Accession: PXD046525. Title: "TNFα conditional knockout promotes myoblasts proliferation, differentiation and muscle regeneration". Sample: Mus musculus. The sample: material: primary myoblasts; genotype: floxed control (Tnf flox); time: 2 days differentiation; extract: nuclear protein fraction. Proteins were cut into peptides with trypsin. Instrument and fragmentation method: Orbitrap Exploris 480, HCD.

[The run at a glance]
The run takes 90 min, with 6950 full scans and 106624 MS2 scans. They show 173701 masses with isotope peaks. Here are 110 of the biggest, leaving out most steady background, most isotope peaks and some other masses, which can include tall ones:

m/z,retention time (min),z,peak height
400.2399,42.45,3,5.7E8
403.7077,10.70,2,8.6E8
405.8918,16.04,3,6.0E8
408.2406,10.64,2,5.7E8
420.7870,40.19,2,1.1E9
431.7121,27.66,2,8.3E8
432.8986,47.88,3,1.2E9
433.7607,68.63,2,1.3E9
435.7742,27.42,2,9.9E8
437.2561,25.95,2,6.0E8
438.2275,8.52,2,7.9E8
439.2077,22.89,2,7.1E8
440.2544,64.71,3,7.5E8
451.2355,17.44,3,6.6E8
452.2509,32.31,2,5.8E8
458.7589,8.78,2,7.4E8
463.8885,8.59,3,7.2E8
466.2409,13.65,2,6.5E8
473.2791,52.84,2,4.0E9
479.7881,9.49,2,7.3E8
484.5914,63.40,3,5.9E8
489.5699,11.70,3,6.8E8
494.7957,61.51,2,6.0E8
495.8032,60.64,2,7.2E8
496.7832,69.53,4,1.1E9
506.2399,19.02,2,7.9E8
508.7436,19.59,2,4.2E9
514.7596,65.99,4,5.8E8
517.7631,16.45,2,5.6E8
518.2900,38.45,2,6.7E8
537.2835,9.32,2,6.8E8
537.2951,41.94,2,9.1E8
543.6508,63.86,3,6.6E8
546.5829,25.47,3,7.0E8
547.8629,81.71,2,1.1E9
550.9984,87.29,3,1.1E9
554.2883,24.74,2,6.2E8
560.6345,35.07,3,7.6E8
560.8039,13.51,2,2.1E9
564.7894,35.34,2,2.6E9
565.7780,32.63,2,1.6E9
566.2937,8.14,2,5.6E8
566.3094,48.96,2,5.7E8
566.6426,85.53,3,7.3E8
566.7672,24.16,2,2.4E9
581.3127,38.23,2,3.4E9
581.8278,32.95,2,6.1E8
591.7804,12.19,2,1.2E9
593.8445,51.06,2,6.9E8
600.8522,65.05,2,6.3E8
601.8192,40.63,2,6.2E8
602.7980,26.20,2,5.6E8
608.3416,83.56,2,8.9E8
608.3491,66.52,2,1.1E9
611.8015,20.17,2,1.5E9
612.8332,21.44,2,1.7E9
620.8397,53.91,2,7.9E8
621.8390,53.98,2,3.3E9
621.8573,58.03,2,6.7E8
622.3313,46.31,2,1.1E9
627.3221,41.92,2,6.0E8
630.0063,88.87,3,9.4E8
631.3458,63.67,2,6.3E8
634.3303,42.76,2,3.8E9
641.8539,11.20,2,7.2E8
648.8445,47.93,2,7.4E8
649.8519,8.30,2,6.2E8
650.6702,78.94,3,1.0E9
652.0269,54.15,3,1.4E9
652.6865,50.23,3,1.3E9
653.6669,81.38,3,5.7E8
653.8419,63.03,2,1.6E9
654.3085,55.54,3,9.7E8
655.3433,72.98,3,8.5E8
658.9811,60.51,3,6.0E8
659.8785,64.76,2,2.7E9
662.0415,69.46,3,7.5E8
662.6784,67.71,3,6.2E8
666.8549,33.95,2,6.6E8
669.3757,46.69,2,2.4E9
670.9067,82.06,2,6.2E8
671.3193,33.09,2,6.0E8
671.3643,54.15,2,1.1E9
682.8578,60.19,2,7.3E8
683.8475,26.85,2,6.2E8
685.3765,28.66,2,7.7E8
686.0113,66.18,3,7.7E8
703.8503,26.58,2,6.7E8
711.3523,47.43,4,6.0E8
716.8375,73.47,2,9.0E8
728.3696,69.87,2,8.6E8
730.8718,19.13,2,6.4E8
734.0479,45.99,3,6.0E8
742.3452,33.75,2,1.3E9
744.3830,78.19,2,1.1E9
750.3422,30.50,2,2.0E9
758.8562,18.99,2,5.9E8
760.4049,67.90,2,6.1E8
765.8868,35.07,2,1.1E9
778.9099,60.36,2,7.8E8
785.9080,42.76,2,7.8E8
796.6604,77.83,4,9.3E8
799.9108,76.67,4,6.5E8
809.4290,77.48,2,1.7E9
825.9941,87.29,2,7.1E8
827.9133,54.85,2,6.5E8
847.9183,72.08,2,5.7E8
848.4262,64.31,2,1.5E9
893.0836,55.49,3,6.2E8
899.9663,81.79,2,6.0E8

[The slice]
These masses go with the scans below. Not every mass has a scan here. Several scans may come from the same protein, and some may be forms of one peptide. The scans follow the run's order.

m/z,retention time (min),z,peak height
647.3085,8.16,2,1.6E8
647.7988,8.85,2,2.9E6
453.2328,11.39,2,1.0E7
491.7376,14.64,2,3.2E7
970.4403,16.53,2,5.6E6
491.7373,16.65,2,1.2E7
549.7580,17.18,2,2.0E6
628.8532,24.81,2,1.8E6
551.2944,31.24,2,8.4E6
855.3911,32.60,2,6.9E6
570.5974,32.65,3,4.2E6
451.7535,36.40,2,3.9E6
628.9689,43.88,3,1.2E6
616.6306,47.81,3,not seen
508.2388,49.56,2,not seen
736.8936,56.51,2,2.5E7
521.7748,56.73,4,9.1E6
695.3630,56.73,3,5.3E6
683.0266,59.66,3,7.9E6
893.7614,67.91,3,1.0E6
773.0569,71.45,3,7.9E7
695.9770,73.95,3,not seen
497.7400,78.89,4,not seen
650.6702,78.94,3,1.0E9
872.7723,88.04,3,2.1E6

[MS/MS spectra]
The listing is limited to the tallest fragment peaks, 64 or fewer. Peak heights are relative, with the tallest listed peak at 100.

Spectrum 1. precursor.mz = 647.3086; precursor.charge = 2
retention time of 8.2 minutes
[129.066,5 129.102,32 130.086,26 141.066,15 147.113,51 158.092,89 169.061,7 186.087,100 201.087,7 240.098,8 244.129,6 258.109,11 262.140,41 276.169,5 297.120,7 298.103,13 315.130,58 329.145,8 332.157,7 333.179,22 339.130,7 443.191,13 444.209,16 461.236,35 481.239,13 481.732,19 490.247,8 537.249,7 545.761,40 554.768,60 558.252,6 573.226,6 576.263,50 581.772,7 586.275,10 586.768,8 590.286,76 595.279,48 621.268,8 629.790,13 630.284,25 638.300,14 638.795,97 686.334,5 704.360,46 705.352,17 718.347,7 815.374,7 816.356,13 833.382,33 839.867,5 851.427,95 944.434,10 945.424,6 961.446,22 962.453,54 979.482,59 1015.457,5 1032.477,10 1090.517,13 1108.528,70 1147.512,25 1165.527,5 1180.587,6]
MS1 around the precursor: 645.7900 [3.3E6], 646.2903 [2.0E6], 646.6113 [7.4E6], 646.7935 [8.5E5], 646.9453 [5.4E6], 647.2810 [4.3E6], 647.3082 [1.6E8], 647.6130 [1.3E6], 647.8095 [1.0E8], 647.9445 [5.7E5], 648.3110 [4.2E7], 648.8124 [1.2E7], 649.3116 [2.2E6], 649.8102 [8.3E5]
Ions assigned: 147.113 = y1 +K, 262.140 = y2 +D, 333.179 = y3 +A, 461.236 = y4 +Q, 576.263 = y5 +D, 704.360 = y6 +K, 851.427 = y7 +F, 979.482 = y8 +Q, 490.247 = y8^2, 1108.528 = y9 +E, 554.768 = y9^2, 590.286 = y10^2 +A, 186.087 = b2 +NA, 315.130 = b3 +E, 443.191 = b4 +Q, 718.347 = b6 +FK, 833.382 = b7 +D, 961.446 = b8 +Q, 1032.477 = b9 +A, 1147.512 = b10 +D, 129.102 = y1-H2O, 130.086 = y1-NH3, 244.129 = y2-H2O, 444.209 = y4-NH3, 558.252 = y5-H2O, 962.453 = y8-NH3, 481.239 = y8-H2O^2, 481.732 = y8-NH3^2, 1090.517 = y9-H2O, 545.761 = y9-H2O^2, 581.772 = y10-NH3^2, 169.061 = b2-NH3, 297.120 = b3-H2O, 298.103 = b3-NH3, 573.226 = b5-NH3, 815.374 = b7-H2O, 816.356 = b7-NH3, 1015.457 = b9-NH3, 158.092 = a2, 638.300 = precursor-H2O^2, 638.795 = precursor-NH3^2, 201.087 = int(AE), 240.098 = int(EQ-H2O), 258.109 = int(EQ), 276.169 = int(FK), 329.145 = int(AEQ)
Plausible peptides:
- NAEQFKDQADK [99%]
Source protein: Myosin-9 (Myh9, Q8VDD5)

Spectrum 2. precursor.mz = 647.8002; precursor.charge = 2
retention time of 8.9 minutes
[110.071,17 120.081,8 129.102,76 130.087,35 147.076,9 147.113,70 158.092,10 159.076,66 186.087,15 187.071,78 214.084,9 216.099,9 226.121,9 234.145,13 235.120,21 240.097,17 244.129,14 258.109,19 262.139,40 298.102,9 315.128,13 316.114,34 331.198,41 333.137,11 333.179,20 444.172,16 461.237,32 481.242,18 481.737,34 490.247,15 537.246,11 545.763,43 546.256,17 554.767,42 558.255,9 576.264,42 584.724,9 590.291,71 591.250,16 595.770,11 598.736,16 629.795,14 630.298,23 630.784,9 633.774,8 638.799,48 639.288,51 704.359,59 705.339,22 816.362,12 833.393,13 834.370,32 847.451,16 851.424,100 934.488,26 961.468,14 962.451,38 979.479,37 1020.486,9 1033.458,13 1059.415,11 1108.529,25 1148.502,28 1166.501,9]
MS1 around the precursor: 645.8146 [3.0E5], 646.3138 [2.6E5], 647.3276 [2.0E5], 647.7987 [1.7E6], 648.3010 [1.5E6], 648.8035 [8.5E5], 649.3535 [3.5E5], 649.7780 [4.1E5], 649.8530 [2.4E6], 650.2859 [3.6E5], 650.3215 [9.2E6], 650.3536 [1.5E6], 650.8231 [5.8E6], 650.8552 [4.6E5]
Against scan 1, this peptide measures about 0.98 Da heavier. Shared peaks include that scan's y5, y6, y7, y8, y8^2, y9, y9^2 and y10^2. Moved by the same mass: scan 1's b2 to 187.071, b3 to 316.114, b4 to 444.172, b7 to 834.370, b9 to 1033.458.
Ions assigned: 147.113 = y1 +K, 262.139 = y2 +D, 333.179 = y3 +A, 461.237 = y4 +Q, 576.264 = y5 +D, 704.359 = y6 +K, 851.424 = y7 +F, 979.479 = y8 +Q, 490.247 = y8^2, 1108.529 = y9 +E, 554.767 = y9^2, 590.291 = y10^2 +A, 187.071 = b2 +N(deam)A, 316.114 = b3 +E, 444.172 = b4 +Q, 591.250 = b5 +F, 834.370 = b7 +KD, 1033.458 = b9 +QA, 129.102 = y1-H2O, 130.087 = y1-NH3, 244.129 = y2-H2O, 558.255 = y5-H2O, 961.468 = y8-H2O, 962.451 = y8-NH3, 481.242 = y8-H2O^2, 481.737 = y8-NH3^2, 545.763 = y9-H2O^2, 546.256 = y9-NH3^2, 298.102 = b3-H2O, 816.362 = b7-H2O, 159.076 = a2, 638.799 = precursor-H2O^2, 639.288 = precursor-NH3^2, 240.097 = int(EQ-H2O), 258.109 = int(EQ), 315.128 = int(DQA), 120.081 = imm(F)
Plausible peptides:
- N(deam)AEQFKDQADK [99%]
Source protein: Myosin-9 (Myh9, Q8VDD5)

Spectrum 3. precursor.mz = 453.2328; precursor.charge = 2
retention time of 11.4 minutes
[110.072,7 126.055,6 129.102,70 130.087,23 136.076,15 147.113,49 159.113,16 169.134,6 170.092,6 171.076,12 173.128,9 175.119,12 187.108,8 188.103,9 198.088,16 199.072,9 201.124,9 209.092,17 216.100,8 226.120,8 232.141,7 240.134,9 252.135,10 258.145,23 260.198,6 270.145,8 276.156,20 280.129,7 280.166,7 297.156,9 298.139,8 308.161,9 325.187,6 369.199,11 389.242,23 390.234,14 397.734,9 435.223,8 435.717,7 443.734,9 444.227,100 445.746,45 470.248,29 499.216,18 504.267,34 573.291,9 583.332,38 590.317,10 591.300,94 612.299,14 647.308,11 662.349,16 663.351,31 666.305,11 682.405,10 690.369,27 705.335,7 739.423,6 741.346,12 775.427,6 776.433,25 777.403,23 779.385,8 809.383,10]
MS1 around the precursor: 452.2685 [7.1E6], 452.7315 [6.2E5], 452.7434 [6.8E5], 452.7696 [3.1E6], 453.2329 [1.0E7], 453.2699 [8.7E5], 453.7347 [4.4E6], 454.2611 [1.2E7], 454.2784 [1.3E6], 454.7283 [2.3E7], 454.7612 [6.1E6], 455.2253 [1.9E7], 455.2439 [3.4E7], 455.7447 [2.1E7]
Ions assigned: 147.113 = y1 +K, 276.156 = y2 +E, 389.242 = y3 +L, 504.267 = y4 +N(deam), 591.300 = y5 +S, 690.369 = y6 +V, 777.403 = y7 +S, 216.100 = b2 +QS, 129.102 = y1-H2O, 130.087 = y1-NH3, 258.145 = y2-H2O, 573.291 = y5-H2O, 198.088 = b2-H2O, 199.072 = b2-NH3, 297.156 = b3-H2O, 298.139 = b3-NH3, 499.216 = b5-H2O, 612.299 = b6-H2O, 741.346 = b7-H2O, 188.103 = a2, 444.227 = precursor-H2O^2, 159.113 = int(SV-CO), 187.108 = int(SV)
Plausible peptides:
- QSVSN(deam)LEK [99%]
Source protein: Myosin-9 (Myh9, Q8VDD5)

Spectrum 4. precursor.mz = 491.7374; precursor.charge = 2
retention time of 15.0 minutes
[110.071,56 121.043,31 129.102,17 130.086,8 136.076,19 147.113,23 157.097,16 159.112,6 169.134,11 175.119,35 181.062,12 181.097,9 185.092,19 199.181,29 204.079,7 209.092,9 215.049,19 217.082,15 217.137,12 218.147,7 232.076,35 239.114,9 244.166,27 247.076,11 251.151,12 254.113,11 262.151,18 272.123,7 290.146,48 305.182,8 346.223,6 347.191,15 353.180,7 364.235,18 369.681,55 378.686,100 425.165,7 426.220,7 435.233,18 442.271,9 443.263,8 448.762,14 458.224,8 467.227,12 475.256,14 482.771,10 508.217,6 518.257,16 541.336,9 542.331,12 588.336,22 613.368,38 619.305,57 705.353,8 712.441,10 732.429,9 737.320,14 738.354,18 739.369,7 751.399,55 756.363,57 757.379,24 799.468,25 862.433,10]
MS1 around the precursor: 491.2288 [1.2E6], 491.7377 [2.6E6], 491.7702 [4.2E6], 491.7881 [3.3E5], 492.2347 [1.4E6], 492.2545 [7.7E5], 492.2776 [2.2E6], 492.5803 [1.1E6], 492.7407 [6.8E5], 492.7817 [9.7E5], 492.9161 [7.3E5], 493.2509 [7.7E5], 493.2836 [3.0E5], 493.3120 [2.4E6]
Ions assigned: 147.113 = y1 +K, 347.191 = y3 +AE, 475.256 = y4 +Q, 588.336 = y5 +L, 751.399 = y6 +Y, 232.076 = b2 +CQ, 129.102 = y1-H2O, 130.086 = y1-NH3, 458.224 = y4-NH3, 862.433 = y7-NH3, 215.049 = b2-NH3, 204.079 = a2, 136.076 = imm(Y)
Plausible peptides:
- CQYLQAEK [99%]
Source protein: Myosin-9 (Myh9, Q8VDD5)

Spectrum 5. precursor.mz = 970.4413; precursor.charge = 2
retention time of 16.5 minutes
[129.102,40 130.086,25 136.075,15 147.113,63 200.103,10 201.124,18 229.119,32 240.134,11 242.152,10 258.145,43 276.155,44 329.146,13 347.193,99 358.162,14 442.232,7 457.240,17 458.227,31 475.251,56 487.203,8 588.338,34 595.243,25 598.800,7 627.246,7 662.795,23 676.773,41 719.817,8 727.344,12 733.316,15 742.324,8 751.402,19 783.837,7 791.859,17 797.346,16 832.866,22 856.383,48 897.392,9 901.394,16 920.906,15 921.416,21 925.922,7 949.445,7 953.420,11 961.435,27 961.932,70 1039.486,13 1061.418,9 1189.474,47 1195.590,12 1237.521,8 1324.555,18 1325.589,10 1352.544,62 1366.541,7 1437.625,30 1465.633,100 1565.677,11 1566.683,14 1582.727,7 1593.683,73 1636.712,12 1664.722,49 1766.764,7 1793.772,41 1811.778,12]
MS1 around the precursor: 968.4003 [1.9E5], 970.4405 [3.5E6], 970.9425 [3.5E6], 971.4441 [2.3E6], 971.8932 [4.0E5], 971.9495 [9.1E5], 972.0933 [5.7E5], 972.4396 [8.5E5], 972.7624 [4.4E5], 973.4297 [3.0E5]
Against scan 4, the neutral mass is about 957.41 Da heavier. Recurring here: that scan's y1, y3, y4, y5 and y6. Moved by the same mass: that scan's b2 to 1189.474 (b9 here).
Ions assigned: 147.113 = y1 +K, 276.155 = y2 +E, 347.193 = y3 +A, 475.251 = y4 +Q, 588.338 = y5 +L, 751.402 = y6 +Y, 1039.486 = y8 +C(cam)Q, 1195.590 = y9 +R, 727.344 = y11^2 +EE, 1582.727 = y12 +E, 791.859 = y12^2, 856.383 = y13^2 +E, 920.906 = y14^2 +E, 229.119 = b2 +VE, 358.162 = b3 +E, 487.203 = b4 +E, 901.394 = b7 +EER, 1061.418 = b8 +C(cam), 1189.474 = b9 +Q, 595.243 = b9^2, 1352.544 = b10 +Y, 676.773 = b10^2, 1465.633 = b11 +L, 733.316 = b11^2, 1593.683 = b12 +Q, 797.346 = b12^2, 1664.722 = b13 +A, 832.866 = b13^2, 1793.772 = b14 +E, 897.392 = b14^2, 129.102 = y1-H2O, 130.086 = y1-NH3, 258.145 = y2-H2O, 457.240 = y4-H2O, 458.227 = y4-NH3, 1565.677 = y12-NH3, 201.124 = a2, 1324.555 = a10, 1437.625 = a11, 961.435 = precursor-H2O^2, 961.932 = precursor-NH3^2, 200.103 = int(QA), 242.152 = int(LQ), 329.146 = int(QAE), 442.232 = int(LQAE), 136.075 = imm(Y), 1566.683 = y12-NH3 isotope
Plausible peptides:
- VEEEEERC(cam)QYLQAEK [99%]
Source protein: Myosin-9 (Myh9, Q8VDD5)

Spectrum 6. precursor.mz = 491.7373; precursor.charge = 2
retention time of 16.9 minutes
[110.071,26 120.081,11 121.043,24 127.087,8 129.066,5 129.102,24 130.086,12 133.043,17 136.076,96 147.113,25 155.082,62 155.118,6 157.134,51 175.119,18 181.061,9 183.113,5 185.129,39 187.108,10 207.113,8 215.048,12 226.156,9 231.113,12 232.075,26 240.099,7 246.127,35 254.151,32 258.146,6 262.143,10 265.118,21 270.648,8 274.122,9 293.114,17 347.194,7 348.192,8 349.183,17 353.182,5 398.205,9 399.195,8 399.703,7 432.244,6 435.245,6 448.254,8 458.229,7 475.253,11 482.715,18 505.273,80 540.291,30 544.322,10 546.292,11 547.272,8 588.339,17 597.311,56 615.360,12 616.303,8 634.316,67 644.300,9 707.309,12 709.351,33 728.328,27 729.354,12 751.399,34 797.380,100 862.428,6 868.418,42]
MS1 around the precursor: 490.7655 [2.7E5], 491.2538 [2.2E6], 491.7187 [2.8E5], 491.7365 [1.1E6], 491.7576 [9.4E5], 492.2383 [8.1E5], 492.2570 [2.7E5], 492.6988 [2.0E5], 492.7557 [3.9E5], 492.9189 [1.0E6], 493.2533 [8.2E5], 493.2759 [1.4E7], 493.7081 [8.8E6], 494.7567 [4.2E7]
Same precursor as scan 4, but 2 min later. Shared peaks include that scan's b2, y1, y3, y4, y5 and y6.
Ions assigned: 147.113 = y1 +K, 347.194 = y3 +AE, 475.253 = y4 +Q, 588.339 = y5 +L, 751.399 = y6 +Y, 232.075 = b2 +CQ, 707.309 = b6, 129.102 = y1-H2O, 130.086 = y1-NH3, 258.146 = y2-H2O, 458.229 = y4-NH3, 862.428 = y7-NH3, 215.048 = b2-NH3, 136.076 = imm(Y)
Plausible peptides:
- CQYLQAEK [99%]
Source protein: Myosin-9 (Myh9, Q8VDD5)

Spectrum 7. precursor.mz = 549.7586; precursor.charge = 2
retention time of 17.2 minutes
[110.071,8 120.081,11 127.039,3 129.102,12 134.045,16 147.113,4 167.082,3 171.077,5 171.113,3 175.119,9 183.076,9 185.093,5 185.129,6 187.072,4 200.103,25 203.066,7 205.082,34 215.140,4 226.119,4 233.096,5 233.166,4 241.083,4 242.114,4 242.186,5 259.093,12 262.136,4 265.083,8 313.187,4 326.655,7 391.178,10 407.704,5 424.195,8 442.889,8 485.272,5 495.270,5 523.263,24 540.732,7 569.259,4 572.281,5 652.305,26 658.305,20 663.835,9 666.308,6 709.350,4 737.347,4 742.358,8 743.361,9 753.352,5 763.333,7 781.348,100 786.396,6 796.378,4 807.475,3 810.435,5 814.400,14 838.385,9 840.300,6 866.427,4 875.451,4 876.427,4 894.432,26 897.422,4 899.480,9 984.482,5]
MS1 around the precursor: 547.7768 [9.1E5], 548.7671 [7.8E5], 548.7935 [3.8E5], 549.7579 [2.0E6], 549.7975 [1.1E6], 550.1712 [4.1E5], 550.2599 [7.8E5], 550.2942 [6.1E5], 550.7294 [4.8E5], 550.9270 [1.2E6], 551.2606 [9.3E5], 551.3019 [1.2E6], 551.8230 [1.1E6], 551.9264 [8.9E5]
Ions assigned: 134.045 = y1 +D, 205.082 = y2 +A, 424.195 = b4, 523.263 = b5 +V, 262.136 = b5^2, 652.305 = b6 +E, 326.655 = b6^2, 781.348 = b7 +E, 391.178 = b7^2, 894.432 = b8 +L, 187.072 = y2-H2O, 763.333 = b7-H2O, 876.427 = b8-H2O, 495.270 = a5, 753.352 = a7, 171.113 = int(AV), 185.129 = int(LA), 200.103 = int(QA), 241.083 = int(EE-H2O), 259.093 = int(EE), 110.071 = imm(H)
Plausible peptides:
- HSQAVEELAD [99%]
Source protein: Myosin-9 (Myh9, Q8VDD5)

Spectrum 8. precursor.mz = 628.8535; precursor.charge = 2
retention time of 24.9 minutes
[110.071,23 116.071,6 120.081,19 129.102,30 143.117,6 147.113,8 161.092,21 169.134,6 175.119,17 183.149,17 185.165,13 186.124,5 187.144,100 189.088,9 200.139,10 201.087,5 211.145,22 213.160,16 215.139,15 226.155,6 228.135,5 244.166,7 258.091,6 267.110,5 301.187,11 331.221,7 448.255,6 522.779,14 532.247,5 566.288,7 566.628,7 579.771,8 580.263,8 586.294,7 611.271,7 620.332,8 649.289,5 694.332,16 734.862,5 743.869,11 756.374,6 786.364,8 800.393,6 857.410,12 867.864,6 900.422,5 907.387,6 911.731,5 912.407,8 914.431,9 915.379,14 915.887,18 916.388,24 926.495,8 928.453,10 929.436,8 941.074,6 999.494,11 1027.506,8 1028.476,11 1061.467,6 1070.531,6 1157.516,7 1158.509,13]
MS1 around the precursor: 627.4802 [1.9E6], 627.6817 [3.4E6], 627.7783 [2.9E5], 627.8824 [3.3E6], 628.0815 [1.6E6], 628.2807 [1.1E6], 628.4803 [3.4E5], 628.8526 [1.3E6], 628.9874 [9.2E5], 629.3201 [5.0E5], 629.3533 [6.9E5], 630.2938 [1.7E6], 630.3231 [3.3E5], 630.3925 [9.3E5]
Ions assigned: 175.119 = y1 +R, 331.221 = y2 +R, 522.779 = y8^2, 213.160 = b2 +VL, 926.495 = b8, 786.364 = y6-NH3, 914.431 = y7-NH3, 1027.506 = y8-NH3, 185.165 = a2, 620.332 = precursor-NH3^2
Plausible peptides:
- VLLQVEDERR [40%]
Source protein: Myosin-9 (Myh9, Q8VDD5), if the peptide is right

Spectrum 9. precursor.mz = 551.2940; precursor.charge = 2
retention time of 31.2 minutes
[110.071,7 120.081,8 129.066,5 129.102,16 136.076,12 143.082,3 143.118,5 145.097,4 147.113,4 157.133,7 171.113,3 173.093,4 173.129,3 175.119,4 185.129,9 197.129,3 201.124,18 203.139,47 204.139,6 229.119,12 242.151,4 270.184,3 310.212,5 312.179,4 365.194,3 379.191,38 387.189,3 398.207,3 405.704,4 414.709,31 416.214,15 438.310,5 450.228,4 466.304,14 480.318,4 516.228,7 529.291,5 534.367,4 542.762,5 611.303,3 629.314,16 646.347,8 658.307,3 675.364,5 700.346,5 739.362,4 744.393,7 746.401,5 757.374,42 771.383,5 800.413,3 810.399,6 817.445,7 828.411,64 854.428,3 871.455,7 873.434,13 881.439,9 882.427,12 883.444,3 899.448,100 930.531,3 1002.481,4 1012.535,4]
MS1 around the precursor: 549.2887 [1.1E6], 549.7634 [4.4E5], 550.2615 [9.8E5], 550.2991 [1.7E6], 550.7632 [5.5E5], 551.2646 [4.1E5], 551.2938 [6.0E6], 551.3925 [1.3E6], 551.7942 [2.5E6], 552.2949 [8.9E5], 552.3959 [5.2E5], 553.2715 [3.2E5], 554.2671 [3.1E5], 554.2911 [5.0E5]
Ions assigned: 203.139 = y2 +LA, 387.189 = b3 +KEE, 516.228 = b4 +E, 629.314 = b5 +L, 757.374 = b6 +Q, 379.191 = b6^2, 828.411 = b7 +A, 414.709 = b7^2, 899.448 = b8 +A, 450.228 = b8^2, 1012.535 = b9 +L, 185.129 = y2-H2O, 611.303 = b5-H2O, 739.362 = b6-H2O, 810.399 = b7-H2O, 405.704 = b7-H2O^2, 881.439 = b8-H2O, 882.427 = b8-NH3, 800.413 = a7, 871.455 = a8, 143.082 = int(AA), 242.151 = int(LQ)
Plausible peptides:
- KEEELQAALA [99%]
Source protein: Myosin-9 (Myh9, Q8VDD5) (or a close relative)

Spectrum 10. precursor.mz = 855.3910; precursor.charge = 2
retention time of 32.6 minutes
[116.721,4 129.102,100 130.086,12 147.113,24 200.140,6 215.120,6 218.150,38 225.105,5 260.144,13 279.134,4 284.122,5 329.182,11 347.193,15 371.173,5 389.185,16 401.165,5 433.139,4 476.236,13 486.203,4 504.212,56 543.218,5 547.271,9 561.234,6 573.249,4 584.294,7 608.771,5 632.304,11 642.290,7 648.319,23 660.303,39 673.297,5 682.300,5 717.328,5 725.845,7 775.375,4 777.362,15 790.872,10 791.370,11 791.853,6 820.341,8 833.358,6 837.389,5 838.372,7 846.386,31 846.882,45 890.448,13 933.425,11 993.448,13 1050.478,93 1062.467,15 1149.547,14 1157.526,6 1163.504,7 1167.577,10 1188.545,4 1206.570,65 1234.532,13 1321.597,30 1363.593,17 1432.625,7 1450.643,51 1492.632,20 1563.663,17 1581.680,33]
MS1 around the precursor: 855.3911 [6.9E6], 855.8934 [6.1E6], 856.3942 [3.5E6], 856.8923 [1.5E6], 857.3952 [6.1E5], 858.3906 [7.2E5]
Ions assigned: 147.113 = y1 +K, 218.150 = y2 +A, 347.193 = y3 +E, 476.236 = y4 +E, 547.271 = y5 +A, 648.319 = y6 +T, 777.362 = y7 +E, 890.448 = y8 +L, 993.448 = y9 +C, 1050.478 = y10 +G, 1149.547 = y11 +V, 1206.570 = y12 +G, 1321.597 = y13 +D, 1450.643 = y14 +E, 1581.680 = y15 +M, 260.144 = b2 +KM, 389.185 = b3 +E, 504.212 = b4 +D, 561.234 = b5 +G, 660.303 = b6 +V, 717.328 = b7 +G, 820.341 = b8 +C, 933.425 = b9 +L, 1062.467 = b10 +E, 1163.504 = b11 +T, 1234.532 = b12 +A, 1363.593 = b13 +E, 682.300 = b13^2, 1492.632 = b14 +E, 1563.663 = b15 +A, 129.102 = y1-H2O, 130.086 = y1-NH3, 200.140 = y2-H2O, 329.182 = y3-H2O, 1188.545 = y12-H2O, 1432.625 = y14-H2O, 371.173 = b3-H2O, 486.203 = b4-H2O, 543.218 = b5-H2O, 642.290 = b6-H2O, 573.249 = b11-H2O^2, 608.771 = b12-H2O^2, 673.297 = b13-H2O^2, 632.304 = a6, 846.386 = precursor-H2O^2, 846.882 = precursor-NH3^2, 401.165 = int(EDGV), 433.139 = int(MEDG)
Plausible peptides:
- KMEDGVGCLETAEEAK [99%]
Source protein: Myosin-9 (Myh9, Q8VDD5)

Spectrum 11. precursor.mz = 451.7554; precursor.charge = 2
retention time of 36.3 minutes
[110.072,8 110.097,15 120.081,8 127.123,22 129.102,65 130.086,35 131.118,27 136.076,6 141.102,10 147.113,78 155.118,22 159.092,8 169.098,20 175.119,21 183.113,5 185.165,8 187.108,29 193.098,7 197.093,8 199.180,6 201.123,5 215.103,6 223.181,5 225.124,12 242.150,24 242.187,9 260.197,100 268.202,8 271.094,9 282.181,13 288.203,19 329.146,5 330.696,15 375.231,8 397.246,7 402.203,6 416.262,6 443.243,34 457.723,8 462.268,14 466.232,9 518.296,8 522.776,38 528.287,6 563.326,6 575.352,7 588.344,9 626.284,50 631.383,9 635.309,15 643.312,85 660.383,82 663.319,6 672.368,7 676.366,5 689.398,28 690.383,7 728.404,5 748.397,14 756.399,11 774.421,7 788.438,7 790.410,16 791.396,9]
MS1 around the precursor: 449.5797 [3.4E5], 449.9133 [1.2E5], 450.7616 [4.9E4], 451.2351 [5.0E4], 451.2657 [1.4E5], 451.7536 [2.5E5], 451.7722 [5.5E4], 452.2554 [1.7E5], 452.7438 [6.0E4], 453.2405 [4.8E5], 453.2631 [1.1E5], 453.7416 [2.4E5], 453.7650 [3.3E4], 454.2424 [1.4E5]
Ions assigned: 147.113 = y1 +K, 260.197 = y2 +L, 635.309 = y5 +EMD, 748.397 = y6 +L, 155.118 = b1 +(+26)-K, 268.202 = b2 +L, 397.246 = b3 +E, 528.287 = b4 +M, 643.312 = b5 +D, 756.399 = b6 +L, 129.102 = y1-H2O, 130.086 = y1-NH3, 242.187 = y2-H2O, 626.284 = b5-NH3, 127.123 = a1, 728.404 = a6, 443.243 = precursor-NH3^2
Plausible peptides:
- (+26)-KLEMDLK [90%]
Source protein: Myosin-9 (Myh9, Q8VDD5)

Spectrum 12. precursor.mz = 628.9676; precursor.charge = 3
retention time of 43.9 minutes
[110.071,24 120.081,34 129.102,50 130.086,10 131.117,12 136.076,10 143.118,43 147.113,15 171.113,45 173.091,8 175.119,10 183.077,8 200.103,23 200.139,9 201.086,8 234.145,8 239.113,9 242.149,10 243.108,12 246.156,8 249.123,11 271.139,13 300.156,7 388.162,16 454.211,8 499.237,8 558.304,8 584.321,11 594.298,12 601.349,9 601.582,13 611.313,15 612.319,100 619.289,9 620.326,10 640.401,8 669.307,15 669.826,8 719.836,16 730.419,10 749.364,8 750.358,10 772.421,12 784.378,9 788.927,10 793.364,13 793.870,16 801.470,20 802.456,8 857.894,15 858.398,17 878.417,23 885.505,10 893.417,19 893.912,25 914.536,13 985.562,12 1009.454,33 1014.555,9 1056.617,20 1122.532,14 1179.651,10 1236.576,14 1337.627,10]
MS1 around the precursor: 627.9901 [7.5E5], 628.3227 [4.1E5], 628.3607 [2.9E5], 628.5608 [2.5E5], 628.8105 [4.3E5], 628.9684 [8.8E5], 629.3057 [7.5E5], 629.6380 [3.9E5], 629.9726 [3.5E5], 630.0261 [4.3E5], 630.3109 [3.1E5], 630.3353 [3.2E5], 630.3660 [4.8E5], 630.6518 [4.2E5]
Ions assigned: 147.113 = y1 +K, 234.145 = y2 +S, 620.326 = y5 +EEK, 749.364 = y6 +E, 878.417 = y7 +E, 1009.454 = y8 +M, 1122.532 = y9 +L, 1236.576 = y10 +N, 1337.627 = y11 +T, 669.307 = y11^2, 719.836 = y12^2 +T, 793.364 = y13^2 +F, 857.894 = y14^2 +E, 893.417 = y15^2 +A, 171.113 = b2 +VA, 300.156 = b3 +E, 129.102 = y1-H2O, 130.086 = y1-NH3, 784.378 = y13-H2O^2, 143.118 = a2, 120.081 = imm(F), 793.870 = y13^2 isotope, 858.398 = y14^2 isotope, 893.912 = y15^2 isotope
Plausible peptides:
- VAEFTTNLMEEEEKSK [99%]
Source protein: Myosin-9 (Myh9, Q8VDD5)

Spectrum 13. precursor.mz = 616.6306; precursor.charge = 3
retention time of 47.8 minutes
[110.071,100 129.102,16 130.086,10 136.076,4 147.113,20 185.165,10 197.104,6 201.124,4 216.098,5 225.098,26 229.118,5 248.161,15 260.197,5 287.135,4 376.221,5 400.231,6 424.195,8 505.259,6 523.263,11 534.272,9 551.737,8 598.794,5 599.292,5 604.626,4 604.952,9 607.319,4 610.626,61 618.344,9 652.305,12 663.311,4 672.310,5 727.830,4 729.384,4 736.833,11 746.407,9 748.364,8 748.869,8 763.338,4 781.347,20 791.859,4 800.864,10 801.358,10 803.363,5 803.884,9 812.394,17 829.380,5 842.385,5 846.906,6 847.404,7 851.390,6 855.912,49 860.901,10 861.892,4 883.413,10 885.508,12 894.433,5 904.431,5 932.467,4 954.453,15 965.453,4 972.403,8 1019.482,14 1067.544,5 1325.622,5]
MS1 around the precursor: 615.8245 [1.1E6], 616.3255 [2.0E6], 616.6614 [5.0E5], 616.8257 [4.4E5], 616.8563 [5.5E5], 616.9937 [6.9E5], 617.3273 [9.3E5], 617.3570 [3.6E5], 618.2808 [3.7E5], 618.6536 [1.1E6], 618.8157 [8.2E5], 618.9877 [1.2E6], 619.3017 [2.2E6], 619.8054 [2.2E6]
Against scan 7, this peptide measures about 749.37 Da heavier. Recurring here: scan 7's b4, b5, b6, b7 and b8. Shifted by that mass: that scan's y1 to 883.413 (y7 here), y2 to 954.453 (y8 here).
Ions assigned: 147.113 = y1 +K, 248.161 = y2 +T, 376.221 = y3 +Q, 505.259 = y4 +E, 618.344 = y5 +L, 746.407 = y6 +Q, 883.413 = y7 +D(na), 954.453 = y8 +A, 1067.544 = y9 +L, 534.272 = y9^2, 598.794 = y10^2 +E, 1325.622 = y11 +E, 663.311 = y11^2, 748.364 = y13^2 +AV, 812.394 = y14^2 +Q, 855.912 = y15^2 +S, 225.098 = b2 +HS, 424.195 = b4 +QA, 523.263 = b5 +V, 652.305 = b6 +E, 781.347 = b7 +E, 894.433 = b8 +L, 551.737 = b10^2 +AD(na), 672.310 = b12^2 +QL, 736.833 = b13^2 +E, 800.864 = b14^2 +Q, 851.390 = b15^2 +T, 129.102 = y1-H2O, 130.086 = y1-NH3, 729.384 = y6-NH3, 803.884 = y14-NH3^2, 846.906 = y15-H2O^2, 847.404 = y15-NH3^2, 763.338 = b7-H2O, 727.830 = b13-H2O^2, 791.859 = b14-H2O^2, 842.385 = b15-H2O^2, 197.104 = a2, 610.626 = precursor-H2O^3, 201.124 = int(VE-CO), 216.098 = int(SQ), 229.118 = int(VE), 287.135 = int(SQA), 110.071 = imm(H), 599.292 = y10^2 isotope, 748.869 = y13^2 isotope, 801.358 = b14^2 isotope
Plausible peptides:
- HSQAVEELADQLEQTK plus a sodium ion in place of a proton (+21.982 Da), site not determined [90%]
Source protein: Myosin-9 (Myh9, Q8VDD5)

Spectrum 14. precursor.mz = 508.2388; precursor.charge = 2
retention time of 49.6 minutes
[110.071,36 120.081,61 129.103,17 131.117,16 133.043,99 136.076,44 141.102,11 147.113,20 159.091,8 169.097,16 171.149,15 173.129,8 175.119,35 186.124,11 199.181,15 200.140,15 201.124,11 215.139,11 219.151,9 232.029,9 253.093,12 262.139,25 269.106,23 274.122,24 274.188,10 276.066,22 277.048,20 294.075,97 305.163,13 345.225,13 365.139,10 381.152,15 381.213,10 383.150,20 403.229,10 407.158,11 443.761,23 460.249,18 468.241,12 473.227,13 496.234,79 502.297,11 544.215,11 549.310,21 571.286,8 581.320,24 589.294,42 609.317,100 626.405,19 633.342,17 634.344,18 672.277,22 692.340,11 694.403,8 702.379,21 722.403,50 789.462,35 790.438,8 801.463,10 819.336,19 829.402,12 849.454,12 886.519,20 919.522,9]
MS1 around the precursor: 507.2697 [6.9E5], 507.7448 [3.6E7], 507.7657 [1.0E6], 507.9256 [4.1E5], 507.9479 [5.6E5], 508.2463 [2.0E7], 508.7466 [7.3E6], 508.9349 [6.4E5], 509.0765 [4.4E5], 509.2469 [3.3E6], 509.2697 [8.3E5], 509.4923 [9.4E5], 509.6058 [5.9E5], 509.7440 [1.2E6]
Ions assigned: 294.075 = y2 +C(cam)D, 407.158 = y3 +L, 269.106 = b2 +HM, 383.150 = b3 +N, 496.234 = b4 +L, 609.317 = b5 +I, 305.163 = b5^2, 722.403 = b6 +L, 276.066 = y2-H2O, 365.139 = b3-H2O, 468.241 = a4, 581.320 = a5, 694.403 = a6, 110.071 = imm(H), 133.043 = imm(C(cam))
Plausible peptides:
- HMNLILC(cam)D [98%]
Source protein: Small nuclear ribonucleoprotein-associated protein B (Snrpb, P27048) (or a close relative)

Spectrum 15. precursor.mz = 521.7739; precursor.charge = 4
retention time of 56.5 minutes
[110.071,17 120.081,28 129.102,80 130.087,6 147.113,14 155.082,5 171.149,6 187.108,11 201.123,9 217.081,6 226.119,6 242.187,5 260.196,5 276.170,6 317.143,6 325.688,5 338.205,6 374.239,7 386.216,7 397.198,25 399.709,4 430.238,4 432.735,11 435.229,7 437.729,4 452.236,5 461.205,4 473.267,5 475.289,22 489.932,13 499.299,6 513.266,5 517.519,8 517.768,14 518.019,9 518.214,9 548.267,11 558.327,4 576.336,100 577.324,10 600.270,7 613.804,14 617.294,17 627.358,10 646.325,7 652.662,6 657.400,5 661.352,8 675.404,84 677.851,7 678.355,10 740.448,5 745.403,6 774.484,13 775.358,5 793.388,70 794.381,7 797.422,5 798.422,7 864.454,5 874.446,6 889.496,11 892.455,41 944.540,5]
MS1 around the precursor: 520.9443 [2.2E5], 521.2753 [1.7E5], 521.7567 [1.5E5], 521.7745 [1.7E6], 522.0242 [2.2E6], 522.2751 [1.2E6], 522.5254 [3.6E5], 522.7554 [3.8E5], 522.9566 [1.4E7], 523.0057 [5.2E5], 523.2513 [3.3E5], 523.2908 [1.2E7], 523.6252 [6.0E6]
Ions assigned: 147.113 = y1 +K, 548.267 = y5, 661.352 = y6 +I, 399.709 = y7^2 +H, 435.229 = y8^2 +A, 613.804 = y11^2 +DLE, 677.851 = y12^2 +K, 452.236 = y12^3, 489.932 = y13^3 +L, 652.662 = y17^3, 242.187 = b2 +KL, 617.294 = b5 +EMD, 129.102 = y1-H2O, 130.087 = y1-NH3, 600.270 = b5-NH3, 517.519 = precursor-NH3^4, 110.071 = imm(H), 517.768 = precursor-NH3^4 isotope, 518.019 = precursor-NH3^4 2nd isotope, 678.355 = y12^2 isotope
Plausible peptides:
- KLEMDLKDLEAHIDTANK [99%]
Source protein: Myosin-9 (Myh9, Q8VDD5)

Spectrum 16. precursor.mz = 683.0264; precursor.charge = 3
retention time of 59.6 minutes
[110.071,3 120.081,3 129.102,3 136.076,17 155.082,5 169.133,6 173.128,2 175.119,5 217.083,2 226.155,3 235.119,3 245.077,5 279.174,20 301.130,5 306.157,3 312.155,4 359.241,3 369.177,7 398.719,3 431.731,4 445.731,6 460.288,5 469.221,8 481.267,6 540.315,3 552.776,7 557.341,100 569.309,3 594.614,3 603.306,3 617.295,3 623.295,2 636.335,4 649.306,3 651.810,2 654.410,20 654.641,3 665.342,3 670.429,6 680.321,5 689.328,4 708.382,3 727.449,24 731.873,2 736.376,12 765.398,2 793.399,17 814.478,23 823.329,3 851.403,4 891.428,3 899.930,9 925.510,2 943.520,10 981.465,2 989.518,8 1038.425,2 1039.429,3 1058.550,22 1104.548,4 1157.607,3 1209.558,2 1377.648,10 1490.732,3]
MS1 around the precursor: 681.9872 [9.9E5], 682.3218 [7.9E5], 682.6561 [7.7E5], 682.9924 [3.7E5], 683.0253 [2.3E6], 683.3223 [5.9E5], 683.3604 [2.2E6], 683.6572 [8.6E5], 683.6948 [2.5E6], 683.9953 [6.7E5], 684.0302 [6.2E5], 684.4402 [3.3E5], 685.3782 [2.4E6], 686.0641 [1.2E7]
Ions assigned: 175.119 = y1 +R, 359.241 = y3 +AI, 460.288 = y4 +T, 557.341 = y5 +P, 279.174 = y5^2, 670.429 = y6 +I, 727.449 = y7 +G, 814.478 = y8 +S, 943.520 = y9 +E, 1058.550 = y10 +D, 1157.607 = y11 +V, 306.157 = b3 +APH, 469.221 = b4 +Y, 623.295 = b6 +PG, 312.155 = b6^2, 736.376 = b7 +I, 793.399 = b8 +G, 445.731 = b9^2 +P, 989.518 = b10 +V, 1104.548 = b11 +D, 552.776 = b11^2, 617.295 = b12^2 +E, 1377.648 = b14 +SG, 689.328 = b14^2, 1490.732 = b15 +I, 540.315 = y5-NH3, 925.510 = y9-H2O, 651.810 = b13-H2O^2, 680.321 = b14-H2O^2, 708.382 = a7, 155.082 = int(PG), 217.083 = int(ES), 235.119 = int(PH), 245.077 = int(DE), 301.130 = int(HY), 369.177 = int(GPVD), 665.342 = int(PHYPGI), 110.071 = imm(H), 136.076 = imm(Y)
Plausible peptides:
- APHYPGIGPVDESGIPTAIR [99%]
Source protein: Sorbin and SH3 domain-containing protein 2 (Sorbs2, Q3UTJ2)

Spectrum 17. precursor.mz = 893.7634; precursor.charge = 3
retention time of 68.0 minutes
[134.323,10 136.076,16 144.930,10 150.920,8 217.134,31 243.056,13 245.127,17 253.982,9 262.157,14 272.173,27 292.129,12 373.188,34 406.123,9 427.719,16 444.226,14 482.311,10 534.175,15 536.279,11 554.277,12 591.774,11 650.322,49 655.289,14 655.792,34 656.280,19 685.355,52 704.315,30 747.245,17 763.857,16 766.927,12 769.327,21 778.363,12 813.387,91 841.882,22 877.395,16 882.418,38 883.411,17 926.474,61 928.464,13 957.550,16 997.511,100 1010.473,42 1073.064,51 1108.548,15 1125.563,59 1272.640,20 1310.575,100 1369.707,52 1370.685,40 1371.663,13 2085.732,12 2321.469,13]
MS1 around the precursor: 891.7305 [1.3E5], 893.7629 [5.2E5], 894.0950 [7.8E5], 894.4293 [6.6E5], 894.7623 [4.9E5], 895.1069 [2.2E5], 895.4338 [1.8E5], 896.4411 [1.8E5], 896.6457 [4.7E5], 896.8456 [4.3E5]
Ions assigned: 272.173 = y2 +PR, 536.279 = y4 +YT, 650.322 = y5 +N, 813.387 = y6 +Y, 926.474 = y7 +L, 997.511 = y8 +A, 1125.563 = y9 +Q, 1272.640 = y10 +F, 1369.707 = y11 +P, 685.355 = y11^2, 655.289 = b6, 769.327 = b7 +N, 882.418 = b8 +I, 1010.473 = b9 +Q, 1310.575 = b13, 655.792 = b13^2, 704.315 = b14^2 +P, 841.882 = b16^2 +FQ, 877.395 = b17^2 +A, 1108.548 = y9-NH3, 554.277 = y9-H2O^2, 217.134 = int(PF-CO), 245.127 = int(PF), 292.129 = int(GFS), 373.188 = int(PFQ), 444.226 = int(PFQA), 136.076 = imm(Y)
Plausible peptides:
- PGFSHENIQGGGEPFQALYNYTPR [99%]
Source protein: Sorbin and SH3 domain-containing protein 2 (Sorbs2, Q3UTJ2)

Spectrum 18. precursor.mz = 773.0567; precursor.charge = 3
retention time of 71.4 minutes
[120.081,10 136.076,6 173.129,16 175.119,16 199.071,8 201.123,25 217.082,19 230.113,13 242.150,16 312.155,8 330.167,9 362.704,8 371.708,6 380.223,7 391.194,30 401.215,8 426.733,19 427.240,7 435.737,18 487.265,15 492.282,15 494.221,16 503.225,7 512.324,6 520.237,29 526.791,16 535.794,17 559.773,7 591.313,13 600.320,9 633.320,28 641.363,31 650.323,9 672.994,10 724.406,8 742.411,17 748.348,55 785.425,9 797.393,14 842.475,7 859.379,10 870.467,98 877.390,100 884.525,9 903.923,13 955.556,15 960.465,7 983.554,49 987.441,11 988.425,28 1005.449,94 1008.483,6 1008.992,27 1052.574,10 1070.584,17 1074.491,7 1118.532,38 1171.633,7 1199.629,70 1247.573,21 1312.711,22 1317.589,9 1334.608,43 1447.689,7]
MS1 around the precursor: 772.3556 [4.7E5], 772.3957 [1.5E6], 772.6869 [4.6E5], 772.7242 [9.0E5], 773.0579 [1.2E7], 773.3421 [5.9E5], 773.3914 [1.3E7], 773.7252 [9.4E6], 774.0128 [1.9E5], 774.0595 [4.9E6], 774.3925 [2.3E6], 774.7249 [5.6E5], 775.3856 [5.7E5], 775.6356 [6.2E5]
Ions assigned: 175.119 = y1 +R, 391.194 = y3 +SE, 520.237 = y4 +E, 633.320 = y5 +L, 748.348 = y6 +D, 877.390 = y7 +E, 1005.449 = y8 +Q, 503.225 = y8^2, 1118.532 = y9 +L, 559.773 = y9^2, 1247.573 = y10 +E, 1334.608 = y11 +S, 1447.689 = y12 +I, 512.324 = b4, 641.363 = b5 +E, 742.411 = b6 +T, 371.708 = b6^2, 870.467 = b7 +Q, 435.737 = b7^2, 983.554 = b8 +I, 492.282 = b8^2, 1070.584 = b9 +S, 535.794 = b9^2, 1199.629 = b10 +E, 600.320 = b10^2, 1312.711 = b11 +L, 859.379 = y7-H2O, 987.441 = y8-H2O, 988.425 = y8-NH3, 494.221 = y8-H2O^2, 1317.589 = y11-NH3, 724.406 = b6-H2O, 362.704 = b6-H2O^2, 426.733 = b7-H2O^2, 1052.574 = b9-H2O, 526.791 = b9-H2O^2, 591.313 = b10-H2O^2, 842.475 = a7, 955.556 = a8, 1171.633 = a10, 173.129 = int(IS-CO), 199.071 = int(SE-H2O), 201.123 = int(IS), 217.082 = int(SE), 230.113 = int(TQ), 242.150 = int(QI), 312.155 = int(ISE-H2O), 330.167 = int(ISE)
Plausible peptides:
- IRELETQISELQEDLESER [99%]
Source protein: Myosin-9 (Myh9, Q8VDD5)

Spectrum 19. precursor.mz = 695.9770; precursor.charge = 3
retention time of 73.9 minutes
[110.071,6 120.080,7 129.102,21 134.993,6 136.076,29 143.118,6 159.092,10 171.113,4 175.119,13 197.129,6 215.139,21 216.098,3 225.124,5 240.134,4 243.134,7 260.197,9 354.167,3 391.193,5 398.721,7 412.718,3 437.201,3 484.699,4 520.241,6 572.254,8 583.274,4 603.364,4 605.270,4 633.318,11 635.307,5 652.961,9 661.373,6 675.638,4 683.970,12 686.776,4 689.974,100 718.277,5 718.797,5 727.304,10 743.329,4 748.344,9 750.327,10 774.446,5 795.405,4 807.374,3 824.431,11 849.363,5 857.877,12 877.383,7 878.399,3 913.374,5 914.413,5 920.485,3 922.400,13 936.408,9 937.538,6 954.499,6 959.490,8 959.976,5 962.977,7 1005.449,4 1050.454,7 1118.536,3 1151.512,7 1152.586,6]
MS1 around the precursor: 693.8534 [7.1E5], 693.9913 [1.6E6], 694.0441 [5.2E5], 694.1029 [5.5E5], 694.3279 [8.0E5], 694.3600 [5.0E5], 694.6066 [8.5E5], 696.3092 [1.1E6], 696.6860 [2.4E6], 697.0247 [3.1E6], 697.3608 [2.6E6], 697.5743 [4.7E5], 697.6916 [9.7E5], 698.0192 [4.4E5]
Relative to scan 18, this peptide measures about 231.24 Da lighter. Shared peaks include scan 18's y1, y3, y4, y5, y6, y7, y8 and y9.
Ions assigned: 175.119 = y1 +R, 391.193 = y3 +SE, 520.241 = y4 +E, 633.318 = y5 +L, 748.344 = y6 +D, 877.383 = y7 +E, 1005.449 = y8 +Q, 1118.536 = y9 +L, 686.776 = y11^2 +SE(ca), 743.329 = y12^2 +I, 857.877 = y14^2 +TQ, 572.254 = y14^3, 922.400 = y15^2 +E, 652.961 = y16^3 +L, 243.134 = b2 +EL, 849.363 = y14-NH3^2, 225.124 = b2-H2O, 354.167 = b3-H2O, 583.274 = b5-H2O, 215.139 = a2, 689.974 = precursor-H2O^3
Plausible peptides:
- ELETQISELQEDLESER with a calcium ion in place of two protons (+37.947 Da) (unlocalised) [90%]
Source protein: Myosin-9 (Myh9, Q8VDD5)

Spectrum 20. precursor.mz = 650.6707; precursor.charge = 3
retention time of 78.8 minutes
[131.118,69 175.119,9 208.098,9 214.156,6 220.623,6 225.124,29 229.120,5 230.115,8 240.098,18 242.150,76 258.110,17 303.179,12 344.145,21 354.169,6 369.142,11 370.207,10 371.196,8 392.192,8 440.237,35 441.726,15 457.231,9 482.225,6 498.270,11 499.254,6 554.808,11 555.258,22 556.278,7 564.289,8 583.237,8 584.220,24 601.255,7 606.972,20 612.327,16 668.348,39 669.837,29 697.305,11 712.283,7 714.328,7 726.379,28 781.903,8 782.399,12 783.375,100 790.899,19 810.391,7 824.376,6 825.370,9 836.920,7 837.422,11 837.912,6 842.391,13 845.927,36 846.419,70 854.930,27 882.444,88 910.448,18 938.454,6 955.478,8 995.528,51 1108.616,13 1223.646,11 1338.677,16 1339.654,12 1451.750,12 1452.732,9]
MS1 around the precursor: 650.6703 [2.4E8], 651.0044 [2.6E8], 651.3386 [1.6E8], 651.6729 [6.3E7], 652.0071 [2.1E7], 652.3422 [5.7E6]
Ions assigned: 175.119 = y1 +R, 303.179 = y2 +Q, 440.237 = y3 +H, 220.623 = y3^2, 668.348 = y5 +LD, 783.375 = y6 +D, 392.192 = y6^2, 882.444 = y7 +V, 441.726 = y7^2, 995.528 = y8 +L, 498.270 = y8^2, 1108.616 = y9 +L, 554.808 = y9^2, 1223.646 = y10 +D, 1338.677 = y11 +D, 669.837 = y11^2, 1451.750 = y12 +L, 726.379 = y12^2, 790.899 = y13^2 +E, 854.930 = y14^2 +Q, 242.150 = b2 +LQ, 370.207 = b3 +Q, 499.254 = b4 +E, 842.391 = b7 +LDD, 955.478 = b8 +L, 845.927 = y14-H2O^2, 846.419 = y14-NH3^2, 910.448 = y15-NH3^2, 225.124 = b2-NH3, 482.225 = b4-NH3, 824.376 = b7-H2O, 825.370 = b7-NH3, 938.454 = b8-NH3, 214.156 = a2, 229.120 = int(LD), 230.115 = int(QE-CO), 240.098 = int(QE-H2O), 258.110 = int(QE), 344.145 = int(LDD), 371.196 = int(QEL), 457.231 = int(LDDL)
Plausible peptides:
- LQQELDDLLVDLDHQR [99%]
Source protein: Myosin-9 (Myh9, Q8VDD5)

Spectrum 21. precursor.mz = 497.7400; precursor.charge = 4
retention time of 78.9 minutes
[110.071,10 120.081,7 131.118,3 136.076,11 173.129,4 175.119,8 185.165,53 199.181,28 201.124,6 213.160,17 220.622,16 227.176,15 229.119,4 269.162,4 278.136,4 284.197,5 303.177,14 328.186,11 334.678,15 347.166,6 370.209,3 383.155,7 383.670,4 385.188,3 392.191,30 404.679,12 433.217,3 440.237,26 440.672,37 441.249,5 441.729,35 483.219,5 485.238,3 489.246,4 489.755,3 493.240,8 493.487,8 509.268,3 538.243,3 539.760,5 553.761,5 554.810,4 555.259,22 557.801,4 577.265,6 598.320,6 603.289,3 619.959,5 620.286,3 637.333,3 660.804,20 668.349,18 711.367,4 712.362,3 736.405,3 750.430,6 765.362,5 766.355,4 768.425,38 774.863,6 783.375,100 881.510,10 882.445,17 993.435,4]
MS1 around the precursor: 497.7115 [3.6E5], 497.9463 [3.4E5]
Compared with scan 20, the neutral mass is about 37.94 Da heavier. The peaks in common include that scan's y3, y3^2, y5, y6, y6^2, y7, y7^2 and y9^2.
Ions assigned: 175.119 = y1 +R, 303.177 = y2 +Q, 440.237 = y3 +H, 220.622 = y3^2, 555.259 = y4 +D, 278.136 = y4^2, 668.349 = y5 +L, 334.678 = y5^2, 783.375 = y6 +D, 392.191 = y6^2, 882.445 = y7 +V, 441.729 = y7^2, 554.810 = y9^2 +LL, 370.209 = b3 +LQQ, 538.243 = y4-NH3, 765.362 = y6-H2O, 766.355 = y6-NH3, 433.217 = y7-NH3^2, 489.755 = y8-NH3^2, 493.240 = precursor-H2O^4, 493.487 = precursor-NH3^4, 185.165 = int(LV-CO), 199.181 = int(LL-CO), 201.124 = int(DL-CO), 213.160 = int(LV), 227.176 = int(LL), 229.119 = int(DL), 328.186 = int(LVD), 110.071 = imm(H)
Plausible peptides:
- LQQELDDLLVDLDHQR, carrying a calcium ion in place of two protons (+37.947 Da) at an undetermined site [90%]
Source protein: Myosin-9 (Myh9, Q8VDD5)

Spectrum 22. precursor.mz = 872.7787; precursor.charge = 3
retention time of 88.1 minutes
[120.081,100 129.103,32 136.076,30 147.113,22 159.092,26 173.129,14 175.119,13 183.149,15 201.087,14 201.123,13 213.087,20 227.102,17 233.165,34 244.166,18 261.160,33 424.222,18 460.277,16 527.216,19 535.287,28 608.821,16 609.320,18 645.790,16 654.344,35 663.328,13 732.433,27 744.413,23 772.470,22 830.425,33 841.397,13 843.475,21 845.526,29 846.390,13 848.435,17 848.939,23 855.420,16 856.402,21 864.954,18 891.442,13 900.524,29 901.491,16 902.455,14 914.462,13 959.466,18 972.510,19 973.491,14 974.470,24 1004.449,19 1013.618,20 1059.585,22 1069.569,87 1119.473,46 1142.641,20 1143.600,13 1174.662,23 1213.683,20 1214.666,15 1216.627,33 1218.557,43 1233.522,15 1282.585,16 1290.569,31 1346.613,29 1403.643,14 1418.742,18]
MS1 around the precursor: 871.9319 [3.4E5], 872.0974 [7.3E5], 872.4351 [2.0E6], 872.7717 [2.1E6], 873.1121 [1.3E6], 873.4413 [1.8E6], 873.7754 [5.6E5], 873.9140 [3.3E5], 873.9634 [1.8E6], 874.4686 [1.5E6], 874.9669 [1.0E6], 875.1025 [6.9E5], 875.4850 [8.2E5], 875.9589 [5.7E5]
Ions assigned: 147.113 = y1 +K, 460.277 = y4 +AEL, 772.470 = y7 +AQI, 900.524 = y8 +Q, 1013.618 = y9 +L, 1142.641 = y10 +E, 1213.683 = y11 +A, 846.390 = b8, 959.466 = b9 +L, 1290.569 = b12 +SDQ(deam), 645.790 = b12^2, 1403.643 = b13 +I, 129.103 = y1-H2O
Plausible peptides:
- KLEGDSTDLSDQ(deam)IAELQAQIAELK [85%]
Source protein: Myosin-9 (Myh9, Q8VDD5)

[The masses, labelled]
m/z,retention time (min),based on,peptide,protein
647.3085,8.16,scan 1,NAEQFKDQADK,Myh9
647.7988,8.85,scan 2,N(deam)AEQFKDQADK,Myh9
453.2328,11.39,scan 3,QSVSN(deam)LEK,Myh9
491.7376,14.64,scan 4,CQYLQAEK,Myh9
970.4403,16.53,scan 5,VEEEEERC(cam)QYLQAEK,Myh9
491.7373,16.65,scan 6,CQYLQAEK,Myh9
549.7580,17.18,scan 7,HSQAVEELAD,Myh9
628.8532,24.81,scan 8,VLLQVEDERR (only a guess),"Myh9, if the peptide is right"
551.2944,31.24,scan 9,KEEELQAALA,Myh9 (or a close relative)
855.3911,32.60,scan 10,KMEDGVGCLETAEEAK,Myh9
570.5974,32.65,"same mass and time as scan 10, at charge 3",KMEDGVGCLETAEEAK,Myh9
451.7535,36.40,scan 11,(+26)-KLEMDLK,Myh9
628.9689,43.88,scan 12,VAEFTTNLMEEEEKSK,Myh9
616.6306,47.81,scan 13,"HSQAVEELADQLEQTK plus a sodium ion in place of a proton (+21.982 Da), site not determined",Myh9
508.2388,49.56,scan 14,HMNLILC(cam)D,Snrpb (or a close relative)
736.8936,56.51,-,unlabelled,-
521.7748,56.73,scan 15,KLEMDLKDLEAHIDTANK,Myh9
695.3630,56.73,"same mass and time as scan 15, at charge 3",KLEMDLKDLEAHIDTANK,Myh9
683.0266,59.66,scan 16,APHYPGIGPVDESGIPTAIR,Sorbs2
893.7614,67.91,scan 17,PGFSHENIQGGGEPFQALYNYTPR,Sorbs2
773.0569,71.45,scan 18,IRELETQISELQEDLESER,Myh9
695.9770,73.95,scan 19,ELETQISELQEDLESER with a calcium ion in place of two protons (+37.947 Da); the site is not settled,Myh9
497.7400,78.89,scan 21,LQQELDDLLVDLDHQR with a calcium ion in place of two protons (+37.947 Da) (unlocalised),Myh9
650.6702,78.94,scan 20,LQQELDDLLVDLDHQR,Myh9
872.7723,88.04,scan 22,KLEGDSTDLSDQ(deam)IAELQAQIAELK,Myh9

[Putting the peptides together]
- Scans 1, 2, 3, 4, 5, 6, 7, 9, 10, 11, 12, 13, 15, 18, 19, 20, 21 and 22: 15 peptides of Myosin-9 (Myh9, Q8VDD5). These scans cover residues 924-938, 1001-1016, 1052-1075, 1081-1090, 1106-1124, 1194-1209, 1372-1387, 1418-1441, 1614-1631 and 1857-1867 of its 1960 residues. 1 of the peptides could also come from a close relative. Scan 8 may belong here too.
- Scans 16 and 17: 2 peptides of Sorbin and SH3 domain-containing protein 2 (Sorbs2, Q3UTJ2). These scans cover residues 169-188 and 1112-1135 of its 1180 residues.